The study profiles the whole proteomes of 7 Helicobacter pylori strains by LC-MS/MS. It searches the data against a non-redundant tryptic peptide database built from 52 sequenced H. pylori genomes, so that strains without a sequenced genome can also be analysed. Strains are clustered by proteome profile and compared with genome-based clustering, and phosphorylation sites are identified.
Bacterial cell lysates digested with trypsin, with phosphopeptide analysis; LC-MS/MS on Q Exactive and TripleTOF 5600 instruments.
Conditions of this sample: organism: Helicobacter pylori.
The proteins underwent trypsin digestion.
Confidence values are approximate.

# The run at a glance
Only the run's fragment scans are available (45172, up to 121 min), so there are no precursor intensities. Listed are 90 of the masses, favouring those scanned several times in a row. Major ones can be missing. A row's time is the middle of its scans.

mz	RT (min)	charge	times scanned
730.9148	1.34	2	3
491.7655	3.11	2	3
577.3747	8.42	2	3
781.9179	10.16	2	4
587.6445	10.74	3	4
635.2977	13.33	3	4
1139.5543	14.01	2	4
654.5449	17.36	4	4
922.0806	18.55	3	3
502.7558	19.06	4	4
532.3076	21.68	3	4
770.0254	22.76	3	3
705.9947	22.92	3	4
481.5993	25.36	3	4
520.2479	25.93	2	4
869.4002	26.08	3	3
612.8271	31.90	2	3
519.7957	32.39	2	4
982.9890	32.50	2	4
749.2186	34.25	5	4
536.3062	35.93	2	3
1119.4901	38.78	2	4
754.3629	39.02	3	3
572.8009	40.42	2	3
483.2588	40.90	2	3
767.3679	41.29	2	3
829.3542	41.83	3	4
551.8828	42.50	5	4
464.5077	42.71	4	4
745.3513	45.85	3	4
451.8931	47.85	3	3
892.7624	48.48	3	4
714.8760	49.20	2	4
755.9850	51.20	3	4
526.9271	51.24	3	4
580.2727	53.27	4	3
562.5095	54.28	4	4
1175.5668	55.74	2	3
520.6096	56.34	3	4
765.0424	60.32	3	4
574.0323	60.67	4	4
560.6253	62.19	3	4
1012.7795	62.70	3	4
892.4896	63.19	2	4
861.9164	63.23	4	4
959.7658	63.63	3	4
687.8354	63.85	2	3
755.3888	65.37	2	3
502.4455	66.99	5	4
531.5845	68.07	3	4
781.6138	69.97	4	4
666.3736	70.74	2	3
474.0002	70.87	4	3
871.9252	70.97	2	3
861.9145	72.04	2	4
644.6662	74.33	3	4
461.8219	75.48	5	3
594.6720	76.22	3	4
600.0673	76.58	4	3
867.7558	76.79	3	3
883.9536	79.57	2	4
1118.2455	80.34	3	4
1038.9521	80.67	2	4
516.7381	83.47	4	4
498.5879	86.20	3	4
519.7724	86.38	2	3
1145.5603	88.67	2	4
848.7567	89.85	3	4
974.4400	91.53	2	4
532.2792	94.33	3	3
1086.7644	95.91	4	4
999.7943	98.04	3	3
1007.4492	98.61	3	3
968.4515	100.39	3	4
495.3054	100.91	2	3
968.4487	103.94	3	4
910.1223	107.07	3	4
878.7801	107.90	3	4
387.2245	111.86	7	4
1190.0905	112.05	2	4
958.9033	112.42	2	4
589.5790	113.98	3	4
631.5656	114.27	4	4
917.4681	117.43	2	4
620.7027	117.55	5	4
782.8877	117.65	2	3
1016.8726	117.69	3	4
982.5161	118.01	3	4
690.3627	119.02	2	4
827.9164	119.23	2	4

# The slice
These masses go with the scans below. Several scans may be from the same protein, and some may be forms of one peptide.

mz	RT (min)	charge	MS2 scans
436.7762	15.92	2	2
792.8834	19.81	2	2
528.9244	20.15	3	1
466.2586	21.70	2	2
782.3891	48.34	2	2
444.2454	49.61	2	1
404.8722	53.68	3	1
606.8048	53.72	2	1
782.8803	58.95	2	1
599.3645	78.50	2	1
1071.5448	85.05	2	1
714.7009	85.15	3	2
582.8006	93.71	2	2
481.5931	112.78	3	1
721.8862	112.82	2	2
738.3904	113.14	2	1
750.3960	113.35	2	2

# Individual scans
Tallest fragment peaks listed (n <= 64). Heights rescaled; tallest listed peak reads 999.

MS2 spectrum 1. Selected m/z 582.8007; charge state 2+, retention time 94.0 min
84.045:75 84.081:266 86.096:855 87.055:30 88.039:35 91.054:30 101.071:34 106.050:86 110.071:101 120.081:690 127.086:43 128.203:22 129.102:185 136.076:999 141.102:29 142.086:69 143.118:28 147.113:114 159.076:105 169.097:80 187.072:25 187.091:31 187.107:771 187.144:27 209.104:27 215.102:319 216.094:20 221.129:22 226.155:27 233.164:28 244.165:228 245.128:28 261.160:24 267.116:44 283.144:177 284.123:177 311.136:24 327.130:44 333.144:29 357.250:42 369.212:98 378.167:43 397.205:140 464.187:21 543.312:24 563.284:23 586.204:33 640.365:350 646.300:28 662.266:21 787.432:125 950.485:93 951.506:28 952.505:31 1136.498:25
Sequences that fit:
#1 DVYFPADLPK | 99%
Peak identities: imm Y (136.076); imm L/I (86.096); a2 (187.107); imm F (120.081); y6 (640.365); b2 (215.102); imm K-NH3 (84.081); y2 (244.165); y1-H2O (129.102); internal PAD (284.123); internal YF-CO (283.144); internal PADL (397.205); y7 (787.432); y1 (147.113); internal AD-CO (159.076); internal PA (169.097); b3 (378.167); y3 (357.250); a1 (88.039); internal PA-CO (141.102); internal FP (245.128); y2-H2O (226.155); internal AD (187.072); internal YF (311.136); y5 (543.312)

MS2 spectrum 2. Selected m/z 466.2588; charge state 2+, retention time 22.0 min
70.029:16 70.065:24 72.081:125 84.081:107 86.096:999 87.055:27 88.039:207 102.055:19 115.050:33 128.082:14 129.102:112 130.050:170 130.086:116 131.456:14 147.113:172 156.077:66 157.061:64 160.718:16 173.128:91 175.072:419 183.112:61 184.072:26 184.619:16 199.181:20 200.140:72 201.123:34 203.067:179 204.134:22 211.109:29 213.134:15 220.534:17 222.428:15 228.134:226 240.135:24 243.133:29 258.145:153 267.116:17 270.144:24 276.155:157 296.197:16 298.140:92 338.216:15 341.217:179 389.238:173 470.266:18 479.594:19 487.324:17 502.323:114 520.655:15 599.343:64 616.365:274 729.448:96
Sequences that fit:
#1 DSLNLLEK | 98%
Peak identities: imm L/I (86.096); a2 (175.072); y5 (616.365); internal LN (228.134); a1 (88.039); b2 (203.067); internal LNL (341.217); y3 (389.238); y1 (147.113); y2 (276.155); y2-H2O (258.145); y1-NH3 (130.086); y4 (502.323); y1-H2O (129.102); imm K-NH3 (84.081); y6 (729.448); b3-H2O (298.140); internal SL-CO (173.128); internal LN-CO (200.140); y5-NH3 (599.343); internal SL-H2O (183.112); internal SL (201.123); internal LE (243.133); imm N (87.055); imm E (102.055)

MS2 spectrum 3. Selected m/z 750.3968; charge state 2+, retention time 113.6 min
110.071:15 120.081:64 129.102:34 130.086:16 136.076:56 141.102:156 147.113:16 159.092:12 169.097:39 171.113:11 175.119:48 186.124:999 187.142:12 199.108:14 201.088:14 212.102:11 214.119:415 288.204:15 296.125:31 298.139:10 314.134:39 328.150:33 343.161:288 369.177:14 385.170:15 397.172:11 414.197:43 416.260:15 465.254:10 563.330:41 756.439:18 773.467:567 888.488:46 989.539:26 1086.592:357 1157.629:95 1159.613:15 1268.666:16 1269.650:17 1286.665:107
Sequences that fit:
#1 [+57.0215]-GVEAPTDPLFQIR | 65%
#2 something else | 35%
Peak identities: a2 (186.124); y6 (773.467); b2 (214.119); y9 (1086.592); b3 (343.161); internal AP-CO (141.102); y11 (1286.665); y10 (1157.629); imm F (120.081); y1 (175.119); y7 (888.488); b4 (414.197); y4 (563.330); internal PTD (314.134); internal AP (169.097); internal PTD-H2O (296.125); y8 (989.539); y6-NH3 (756.439); y11-NH3 (1269.650); y11-H2O (1268.666); y3 (416.260); y2 (288.204); internal APTD (385.170); internal EA (201.088); internal PT (199.108); internal PT-CO (171.113); internal EAP (298.139)

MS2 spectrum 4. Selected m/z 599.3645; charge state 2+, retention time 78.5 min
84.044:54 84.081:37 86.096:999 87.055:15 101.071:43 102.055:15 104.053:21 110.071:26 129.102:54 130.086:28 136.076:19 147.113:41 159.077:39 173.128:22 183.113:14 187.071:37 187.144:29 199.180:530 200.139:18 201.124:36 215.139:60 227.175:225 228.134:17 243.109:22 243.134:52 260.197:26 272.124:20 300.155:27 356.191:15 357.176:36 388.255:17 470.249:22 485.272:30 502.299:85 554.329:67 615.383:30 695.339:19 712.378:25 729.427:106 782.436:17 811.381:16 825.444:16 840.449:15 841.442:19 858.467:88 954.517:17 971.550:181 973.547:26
Sequences that fit:
#1 LILENINQLK | 99%
Peak identities: imm L/I (86.096); a2 (199.180); b2 (227.175); y8 (971.550); y6 (729.427); y7 (858.467); y4 (502.299); internal LE-CO (215.139); y1-H2O (129.102); imm E-H2O (84.044); internal LE (243.134); imm Q (101.071); y1 (147.113); imm K-NH3 (84.081); internal LEN (357.176); y4-NH3 (485.272); y5 (615.383); y1-NH3 (130.086); y2 (260.197); internal NQ (243.109); y7-NH3 (841.442); internal NI-CO (200.139); internal NI (228.134); y3 (388.255); y8-NH3 (954.517); internal INQ (356.191); y7-H2O (840.449); imm E (102.055); imm N (87.055)

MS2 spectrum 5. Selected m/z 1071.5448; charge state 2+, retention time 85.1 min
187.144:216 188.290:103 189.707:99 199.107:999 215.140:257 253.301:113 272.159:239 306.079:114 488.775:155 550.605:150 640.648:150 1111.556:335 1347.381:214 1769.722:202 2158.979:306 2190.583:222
Sequences that fit:
#1 TIGISSSVANTPYYSVHAFK | 60%
#2 something else | 40%
Peak identities: y9 (1111.556); b2 (215.140); b3 (272.159); a2 (187.144)

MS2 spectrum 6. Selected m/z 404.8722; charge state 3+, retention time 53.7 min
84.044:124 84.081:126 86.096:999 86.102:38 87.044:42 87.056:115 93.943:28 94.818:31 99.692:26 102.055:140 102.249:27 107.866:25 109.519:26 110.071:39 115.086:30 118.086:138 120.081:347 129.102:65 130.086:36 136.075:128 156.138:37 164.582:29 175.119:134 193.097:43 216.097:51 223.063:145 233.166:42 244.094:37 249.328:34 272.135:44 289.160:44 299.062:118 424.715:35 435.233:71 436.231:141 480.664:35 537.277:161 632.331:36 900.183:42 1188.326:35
Sequences that fit:
#1 NEVYGITFNR | 99%
Peak identities: imm L/I (86.096); imm F (120.081); y4 (537.277); y3 (436.231); imm E (102.055); y1 (175.119); imm Y (136.075); imm E-H2O (84.044); a1 (87.056); a2 (216.097); y2 (289.160); y2-NH3 (272.135); b2 (244.094)

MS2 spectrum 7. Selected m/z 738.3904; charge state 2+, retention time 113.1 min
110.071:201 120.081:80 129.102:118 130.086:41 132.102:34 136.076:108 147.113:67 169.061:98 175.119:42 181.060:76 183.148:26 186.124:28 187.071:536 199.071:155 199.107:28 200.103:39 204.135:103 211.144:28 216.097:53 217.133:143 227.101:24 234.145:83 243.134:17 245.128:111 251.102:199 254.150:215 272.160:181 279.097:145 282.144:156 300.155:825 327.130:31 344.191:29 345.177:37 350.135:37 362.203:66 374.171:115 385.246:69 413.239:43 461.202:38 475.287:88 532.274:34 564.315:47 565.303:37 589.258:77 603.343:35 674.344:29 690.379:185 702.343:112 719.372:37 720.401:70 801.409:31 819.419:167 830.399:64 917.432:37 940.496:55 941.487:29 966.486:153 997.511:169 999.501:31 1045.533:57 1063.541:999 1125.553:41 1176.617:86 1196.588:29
Sequences that fit:
#1 EGILPFESQLQSK | 99%
Peak identities: y9 (1063.541); b3 (300.155); b2 (187.071); y6 (690.379); a3 (272.160); y7 (819.419); b3-H2O (282.144); y8 (966.486); internal PF-CO (217.133); y1-H2O (129.102); internal PFE (374.171); internal PFESQL (702.343); internal PF (245.128); b2-H2O (169.061); y4 (475.287); y10 (1176.617); y2 (234.145); imm F (120.081); internal PFESQ (589.258); a4 (385.246); y1 (147.113); y3 (362.203); y9-H2O (1045.533); internal SQ (216.097); b4 (413.239); y1-NH3 (130.086); internal PFES (461.202); y3-NH3 (345.177); y5 (603.343); y9(2+) (532.274); y7-H2O (801.409); y3-H2O (344.191); internal LP (211.144); internal LP-CO (183.148)

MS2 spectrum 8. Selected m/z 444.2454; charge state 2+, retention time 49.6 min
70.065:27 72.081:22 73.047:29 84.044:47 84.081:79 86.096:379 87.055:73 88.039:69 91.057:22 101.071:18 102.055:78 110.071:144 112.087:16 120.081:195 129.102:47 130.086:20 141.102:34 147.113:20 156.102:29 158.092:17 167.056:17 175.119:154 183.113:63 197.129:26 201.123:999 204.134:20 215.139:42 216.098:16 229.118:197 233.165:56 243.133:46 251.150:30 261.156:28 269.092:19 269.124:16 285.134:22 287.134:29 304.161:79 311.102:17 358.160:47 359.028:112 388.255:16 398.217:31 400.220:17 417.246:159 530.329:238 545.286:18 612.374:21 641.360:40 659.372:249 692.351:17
Sequences that fit:
#1 DLELLER | 85%
#2 something else | 15%
Peak identities: a2 (201.123); imm L/I (86.096); y5 (659.372); y4 (530.329); b2 (229.118); y3 (417.246); y1 (175.119); y2 (304.161); imm E (102.055); a1 (88.039); imm E-H2O (84.044); b3 (358.160); internal LE (243.133); internal LE-CO (215.139); y5-H2O (641.360); y2-NH3 (287.134); y1-NH3 (158.092); y3-NH3 (400.220); imm R-NH3 (112.087)

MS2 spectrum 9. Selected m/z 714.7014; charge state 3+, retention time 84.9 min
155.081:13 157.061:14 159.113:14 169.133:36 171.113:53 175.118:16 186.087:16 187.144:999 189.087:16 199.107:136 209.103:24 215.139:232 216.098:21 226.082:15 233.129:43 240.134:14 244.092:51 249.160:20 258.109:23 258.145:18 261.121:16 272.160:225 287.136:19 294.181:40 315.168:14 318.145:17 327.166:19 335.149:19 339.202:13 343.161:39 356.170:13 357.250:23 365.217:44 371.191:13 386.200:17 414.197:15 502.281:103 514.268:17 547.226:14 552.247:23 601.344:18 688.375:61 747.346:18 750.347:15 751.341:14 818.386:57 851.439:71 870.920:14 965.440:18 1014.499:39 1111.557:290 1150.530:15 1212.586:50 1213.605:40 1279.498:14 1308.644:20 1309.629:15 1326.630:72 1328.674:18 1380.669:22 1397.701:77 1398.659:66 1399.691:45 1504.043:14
Sequences that fit:
#1 TIGISSSVANTPYYSVHAFK | 99%
Peak identities: a2 (187.144); y9 (1111.557); b2 (215.139); b3 (272.160); internal TP (199.107); y4 (502.281); y11 (1326.630); y7 (851.439); y6 (688.375); internal IG (171.113); y3 (365.217); internal PY-CO (233.129); y2 (294.181); y8 (1014.499); internal HA (209.103); y12-NH3 (1380.669); internal NT (216.098); y11-H2O (1308.644); internal ANT (287.136); internal GIS (258.145); y5 (601.344); internal PYYSVH (747.346); internal VANT (386.200); internal AN (186.087); internal PY (261.121); y11-NH3 (1309.629); y16-NH3(2+) (870.920); internal GIS-H2O (240.134); internal HAF (356.170)

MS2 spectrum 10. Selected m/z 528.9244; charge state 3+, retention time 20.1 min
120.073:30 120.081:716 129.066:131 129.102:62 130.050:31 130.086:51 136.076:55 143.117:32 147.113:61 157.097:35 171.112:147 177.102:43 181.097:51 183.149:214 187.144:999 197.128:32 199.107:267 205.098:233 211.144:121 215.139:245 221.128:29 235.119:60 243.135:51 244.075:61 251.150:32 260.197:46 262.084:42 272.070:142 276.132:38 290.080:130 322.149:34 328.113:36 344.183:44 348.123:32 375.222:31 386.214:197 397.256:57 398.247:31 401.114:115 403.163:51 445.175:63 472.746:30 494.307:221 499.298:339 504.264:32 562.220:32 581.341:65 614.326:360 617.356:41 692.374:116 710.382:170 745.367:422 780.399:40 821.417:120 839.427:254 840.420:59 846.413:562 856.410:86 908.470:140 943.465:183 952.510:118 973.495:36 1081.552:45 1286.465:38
Sequences that fit:
#1 TLEC[+57.0215]ELEESPHLK | 99%
Peak identities: a2 (187.144); y7 (839.427); b2 (215.139); y4 (494.307); y6 (710.382); y7-H2O (821.417); y8 (952.510); y6-H2O (692.374); y5 (581.341); y1-H2O (129.102); y1 (147.113); y3 (397.256); internal LEC[+57.0215] (403.163); y1-NH3 (130.086); y2 (260.197); y9 (1081.552); b3 (344.183); internal SPH (322.149); b2-H2O (197.128)

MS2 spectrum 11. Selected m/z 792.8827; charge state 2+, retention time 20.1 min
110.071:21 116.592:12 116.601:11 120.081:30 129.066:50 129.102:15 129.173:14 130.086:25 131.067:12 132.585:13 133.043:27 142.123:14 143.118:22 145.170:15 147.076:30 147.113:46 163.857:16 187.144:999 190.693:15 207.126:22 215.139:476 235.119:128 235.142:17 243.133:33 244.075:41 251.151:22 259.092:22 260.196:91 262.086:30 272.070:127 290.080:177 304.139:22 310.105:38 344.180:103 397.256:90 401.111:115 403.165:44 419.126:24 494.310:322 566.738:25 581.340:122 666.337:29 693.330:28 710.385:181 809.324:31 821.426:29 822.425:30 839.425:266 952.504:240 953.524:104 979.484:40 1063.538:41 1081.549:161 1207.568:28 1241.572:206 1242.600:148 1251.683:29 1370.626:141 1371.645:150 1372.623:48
Same neutral mass as scan 10, in a different charge state and at about the same time. The peaks in common include scan 10's y2, y3, y4, y5, y6, y7, y8 and y9.
Sequences that fit:
#1 TLEC[+57.0215]ELEESPHLK | 99%
Peak identities: a2 (187.144); b2 (215.139); y4 (494.310); y7 (839.425); y8 (952.504); y10 (1241.572); y6 (710.385); internal EC[+57.0215] (290.080); y9 (1081.549); y11 (1370.626); internal PH (235.119); internal EC[+57.0215]-H2O (272.070); y5 (581.340); b3 (344.180); y2 (260.196); y3 (397.256); y1 (147.113); internal LEC[+57.0215] (403.165); y9-H2O (1063.538); internal LE (243.133); internal EC[+57.0215]-CO (262.086); imm C(cam) (133.043); y1-NH3 (130.086); internal HL (251.151); internal PH-CO (207.126); internal EE (259.092); imm H (110.071); y1-H2O (129.102)

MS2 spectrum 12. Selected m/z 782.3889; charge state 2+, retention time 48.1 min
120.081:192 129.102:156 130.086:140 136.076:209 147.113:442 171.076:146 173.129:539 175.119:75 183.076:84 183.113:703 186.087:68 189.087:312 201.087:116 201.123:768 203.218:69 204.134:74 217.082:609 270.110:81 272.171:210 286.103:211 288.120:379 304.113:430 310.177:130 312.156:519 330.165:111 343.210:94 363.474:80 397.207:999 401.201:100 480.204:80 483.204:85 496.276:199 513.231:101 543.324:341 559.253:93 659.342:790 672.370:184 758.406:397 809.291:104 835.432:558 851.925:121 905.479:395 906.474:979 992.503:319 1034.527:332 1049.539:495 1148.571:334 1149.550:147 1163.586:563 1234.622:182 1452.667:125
Sequences that fit:
#1 ISEANGSFVYVSYK | 99%
Peak identities: y3 (397.207); y5 (659.342); b2 (201.123); b2-H2O (183.113); internal SE (217.082); y10 (1163.586); a2 (173.129); b3-H2O (312.156); y9 (1049.539); y1 (147.113); y6 (758.406); y7 (905.479); internal SEA (288.120); y8 (992.503); internal SE-CO (189.087); imm Y (136.076); y4 (496.276); imm F (120.081); y11 (1234.622); y1-H2O (129.102); b11-H2O (1149.550); y1-NH3 (130.086); y2 (310.177); internal EA (201.087); b3 (330.165); internal YVSY (513.231); b4 (401.201); internal EA-H2O (183.076); internal SEA-H2O (270.110); internal AN (186.087)

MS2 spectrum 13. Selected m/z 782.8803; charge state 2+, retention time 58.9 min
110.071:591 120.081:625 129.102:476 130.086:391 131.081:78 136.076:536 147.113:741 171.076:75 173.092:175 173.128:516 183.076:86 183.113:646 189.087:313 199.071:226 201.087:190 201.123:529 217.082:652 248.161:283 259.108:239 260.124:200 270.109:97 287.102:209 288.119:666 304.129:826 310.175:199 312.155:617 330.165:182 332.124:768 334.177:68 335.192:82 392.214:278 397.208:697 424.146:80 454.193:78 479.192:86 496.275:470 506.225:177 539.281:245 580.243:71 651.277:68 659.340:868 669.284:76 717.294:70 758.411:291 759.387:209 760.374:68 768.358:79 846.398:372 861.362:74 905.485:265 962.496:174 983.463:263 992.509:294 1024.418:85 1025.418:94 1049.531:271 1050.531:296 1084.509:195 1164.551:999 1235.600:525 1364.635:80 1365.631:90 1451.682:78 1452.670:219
Compared with scan 12, the neutral mass is about 0.98 Da heavier. Recurring here: scan 12's y2, y3, y4, y5, y6, y7, y8 and y9. Shifted by that mass: scan 12's y10 to 1164.551, y11 to 1235.600.
Sequences that fit:
#1 ISEAN[+0.9840]GSFVYVSYK | 99%
Peak identities: y10 (1164.551); y5 (659.340); y1 (147.113); y3 (397.208); internal SEA (288.119); internal SE (217.082); b2-H2O (183.113); imm F (120.081); b3-H2O (312.155); imm Y (136.076); b2 (201.123); y11 (1235.600); a2 (173.128); y1-H2O (129.102); y4 (496.275); y1-NH3 (130.086); internal SE-CO (189.087); y9 isotope (1050.531); y8 (992.509); y6 (758.411); y9 (1049.531); y7 (905.485); internal SE-H2O (199.071); y2 (310.175); internal EA (201.087); b3 (330.165); internal EA-CO (173.092); internal SEA-H2O (270.109); y12 isotope (1365.631); internal EA-H2O (183.076); y12 (1364.635); y13 (1451.682); internal SFV (334.177)

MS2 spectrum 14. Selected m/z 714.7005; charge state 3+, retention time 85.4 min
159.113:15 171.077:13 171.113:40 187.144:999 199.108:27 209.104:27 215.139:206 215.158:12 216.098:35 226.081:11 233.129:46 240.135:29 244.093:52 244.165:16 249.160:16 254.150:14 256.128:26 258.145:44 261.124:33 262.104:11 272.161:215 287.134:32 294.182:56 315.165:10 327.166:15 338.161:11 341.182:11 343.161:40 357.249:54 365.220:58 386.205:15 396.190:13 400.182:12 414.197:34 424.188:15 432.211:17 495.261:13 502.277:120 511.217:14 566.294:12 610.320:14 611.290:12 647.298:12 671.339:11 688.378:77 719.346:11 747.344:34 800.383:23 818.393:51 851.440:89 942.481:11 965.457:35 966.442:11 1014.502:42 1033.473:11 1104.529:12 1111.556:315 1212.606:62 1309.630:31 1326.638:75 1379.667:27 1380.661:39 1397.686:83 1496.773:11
Same precursor as scan 9. The peaks in common include scan 9's y2, y3, y4, y6, y7, y8, y9 and y11.
Sequences that fit:
#1 TIGISSSVANTPYYSVHAFK | 99%
Peak identities: a2 (187.144); y9 (1111.556); b3 (272.161); b2 (215.139); y4 (502.277); y7 (851.440); y12 (1397.686); y6 (688.378); y11 (1326.638); y10 (1212.606); y3 (365.220); y2 (294.182); internal SSS-H2O (244.093); internal PY-CO (233.129); internal GIS (258.145); y8 (1014.502); internal IG (171.113); y12-NH3 (1380.661); internal NT (216.098); internal PYYSVH (747.344); internal PY (261.124); internal ANT (287.134); y11-NH3 (1309.630); internal GIS-H2O (240.135); internal HA (209.104); y12-H2O (1379.667); internal TP (199.108); a3 (244.165); internal PYY (424.188); internal VANT (386.205); internal PYYS (511.217); b3-H2O (254.150); internal SSS (262.104)

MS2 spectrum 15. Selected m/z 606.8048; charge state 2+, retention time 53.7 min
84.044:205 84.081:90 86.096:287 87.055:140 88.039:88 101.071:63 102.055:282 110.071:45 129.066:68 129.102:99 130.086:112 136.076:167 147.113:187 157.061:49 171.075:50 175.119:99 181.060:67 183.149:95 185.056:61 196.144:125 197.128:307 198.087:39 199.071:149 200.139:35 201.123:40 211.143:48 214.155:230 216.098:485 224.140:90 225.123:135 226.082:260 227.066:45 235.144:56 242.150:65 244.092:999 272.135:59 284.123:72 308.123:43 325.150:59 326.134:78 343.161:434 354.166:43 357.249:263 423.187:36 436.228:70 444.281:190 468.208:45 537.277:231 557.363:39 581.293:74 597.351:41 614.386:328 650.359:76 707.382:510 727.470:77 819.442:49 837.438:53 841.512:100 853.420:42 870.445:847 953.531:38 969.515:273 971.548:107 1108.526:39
Same neutral mass as scan 6, in a different charge state and at about the same time. The peaks in common include scan 6's b2, y1, y3 and y4.
Sequences that fit:
#1 NEVYGITFNR | 99%
Peak identities: b2 (244.092); y7 (870.445); y6 (707.382); a2 (216.098); b3 (343.161); imm L/I (86.096); imm E (102.055); y8 (969.515); b2-H2O (226.082); y4 (537.277); imm E-H2O (84.044); imm Y (136.076); a1 (87.055); y1 (175.119); b3-NH3 (326.134); y5 (650.359); y3 (436.228); y2-NH3 (272.135); b3-H2O (325.150); b2-NH3 (227.066); y7-NH3 (853.420)
Likely interfering peptide: QLENLGLSPIK (2+), giving y1 (147.113); b2 (242.150); y3 (357.249); y4 (444.281); y5 (557.363); y6 (614.386); y7 (727.470); y8 (841.512)

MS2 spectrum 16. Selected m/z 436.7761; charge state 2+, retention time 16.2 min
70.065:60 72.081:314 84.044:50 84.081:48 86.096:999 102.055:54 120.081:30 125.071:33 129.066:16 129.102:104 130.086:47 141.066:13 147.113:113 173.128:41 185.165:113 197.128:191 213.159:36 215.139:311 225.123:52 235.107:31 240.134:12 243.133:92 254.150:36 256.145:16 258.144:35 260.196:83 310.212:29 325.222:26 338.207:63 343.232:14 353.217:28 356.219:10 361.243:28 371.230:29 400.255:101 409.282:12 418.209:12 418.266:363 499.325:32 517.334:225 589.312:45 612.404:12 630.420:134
Sequences that fit:
#1 ELLVGTLK | 99%
Peak identities: imm L/I (86.096); y4 (418.266); imm V (72.081); a2 (215.139); y5 (517.334); y6 (630.420); internal LV-CO (185.165); y1 (147.113); y1-H2O (129.102); y4-H2O (400.255); b2 (243.133); y2 (260.196); b3-H2O (338.207); a1 (102.055); b2-H2O (225.123); imm E-H2O (84.044); imm K-NH3 (84.081); y1-NH3 (130.086); internal LV (213.159); internal VGT (258.144); y5-H2O (499.325); internal LVGT (371.230); y3 (361.243); y3-H2O (343.232); internal VGT-H2O (240.134); y6-H2O (612.404); b3 (356.219)

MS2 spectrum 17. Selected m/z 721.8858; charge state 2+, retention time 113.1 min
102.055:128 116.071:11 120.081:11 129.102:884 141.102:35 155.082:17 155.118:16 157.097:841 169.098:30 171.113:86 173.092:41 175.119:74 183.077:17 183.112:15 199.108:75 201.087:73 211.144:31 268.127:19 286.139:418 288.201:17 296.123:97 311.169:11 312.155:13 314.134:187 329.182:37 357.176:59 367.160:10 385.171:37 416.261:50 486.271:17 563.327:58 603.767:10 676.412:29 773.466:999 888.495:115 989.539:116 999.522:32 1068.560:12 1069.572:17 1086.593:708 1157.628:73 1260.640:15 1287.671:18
Sequences that fit:
#1 GVEAPTDPLFQIR | 99%
Peak identities: y6 (773.466); a2 (129.102); b2 (157.097); y9 (1086.593); b3 (286.139); internal PTD (314.134); imm E (102.055); y8 (989.539); y7 (888.495); internal PTD-H2O (296.123); internal PT-CO (171.113); internal PT (199.108); y1 (175.119); y10 (1157.628); internal EA (201.087); b4 (357.176); y4 (563.327); y3 (416.261); internal EA-CO (173.092); internal APTD (385.171); a4 (329.182); internal AP-CO (141.102); internal PL (211.144); internal AP (169.098); y5 (676.412); b3-H2O (268.127); y2 (288.201); y9-NH3 (1069.572); y8-H2O(2+) (486.271); internal EA-H2O (183.077); imm F (120.081)

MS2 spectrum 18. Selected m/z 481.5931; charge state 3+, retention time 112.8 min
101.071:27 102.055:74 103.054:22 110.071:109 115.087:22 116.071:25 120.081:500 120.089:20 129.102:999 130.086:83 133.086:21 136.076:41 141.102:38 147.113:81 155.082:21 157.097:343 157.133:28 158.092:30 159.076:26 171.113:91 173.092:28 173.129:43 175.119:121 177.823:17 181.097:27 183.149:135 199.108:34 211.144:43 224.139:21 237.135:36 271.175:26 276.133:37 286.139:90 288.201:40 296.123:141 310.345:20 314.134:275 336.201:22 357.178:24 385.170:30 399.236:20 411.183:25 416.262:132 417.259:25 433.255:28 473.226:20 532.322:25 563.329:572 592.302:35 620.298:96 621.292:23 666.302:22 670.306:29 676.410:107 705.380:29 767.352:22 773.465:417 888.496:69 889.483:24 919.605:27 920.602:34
Same neutral mass as scan 17, at another charge and at about the same time. The peaks in common include that scan's b4, y1, y2, y3, y4, y5, y6 and y7.
Sequences that fit:
#1 GVEAPTDPLFQIR | 99%
Peak identities: a2 (129.102); y4 (563.329); imm F (120.081); y6 (773.465); b2 (157.097); internal PTD (314.134); internal PTD-H2O (296.123); internal PL-CO (183.149); y3 (416.262); y1 (175.119); y5 (676.410); internal PT-CO (171.113); b3 (286.139); imm E (102.055); y7 (888.496); internal PL (211.144); y2 (288.201); internal FQ (276.133); internal PT (199.108); internal APTD (385.170); y1-NH3 (158.092); b7 (670.306); imm Q (101.071); internal PT-H2O (181.097); y2-NH3 (271.175); b4 (357.178); b8 (767.352); y3-NH3 (399.236)

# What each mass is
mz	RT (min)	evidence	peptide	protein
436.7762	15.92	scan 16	ELLVGTLK	Catalase-related peroxidase (A0A7K1P2E8)
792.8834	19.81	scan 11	TLEC[+57.0215]ELEESPHLK	nuoF
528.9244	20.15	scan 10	TLEC[+57.0215]ELEESPHLK	nuoF
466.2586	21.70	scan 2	DSLNLLEK	nuoF
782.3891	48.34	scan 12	ISEANGSFVYVSYK	nuoF
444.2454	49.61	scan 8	DLELLER	nuoF
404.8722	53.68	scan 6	NEVYGITFNR	Catalase-related peroxidase (A0A7K1P2E8)
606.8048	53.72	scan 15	NEVYGITFNR	Catalase-related peroxidase (A0A7K1P2E8)
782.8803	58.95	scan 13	ISEAN[+0.9840]GSFVYVSYK	nuoF
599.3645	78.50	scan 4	LILENINQLK	a variant or close relative of nuoF
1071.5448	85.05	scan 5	TIGISSSVANTPYYSVHAFK (uncertain)	Catalase-related peroxidase (A0A7K1P2E8), if the peptide is right
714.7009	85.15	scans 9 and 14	TIGISSSVANTPYYSVHAFK	Catalase-related peroxidase (A0A7K1P2E8)
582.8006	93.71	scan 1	DVYFPADLPK	Catalase-related peroxidase (A0A7K1P2E8)
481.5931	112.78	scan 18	GVEAPTDPLFQIR	Catalase-related peroxidase (A0A7K1P2E8)
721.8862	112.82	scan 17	GVEAPTDPLFQIR	Catalase-related peroxidase (A0A7K1P2E8)
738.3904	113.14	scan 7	EGILPFESQLQSK	nuoF
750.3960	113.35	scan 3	[+57.0215]-GVEAPTDPLFQIR (uncertain)	Catalase-related peroxidase (A0A7K1P2E8), if the peptide is right

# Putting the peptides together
- Scans 1, 6, 9, 14, 15, 16, 17 and 18: 5 peptides of Catalase-related peroxidase (F7218_07725, A0A7K1P2E8). These scans cover residues 164-183, 261-268 and 280-312 of its 314 residues. Scans 3 and 5 may belong here too.
- Scans 2, 4, 7, 8, 10, 11, 12 and 13: 6 peptides of NADH dehydrogenase I subunit F (nuoF, A0A377RYZ7) or of its close relatives.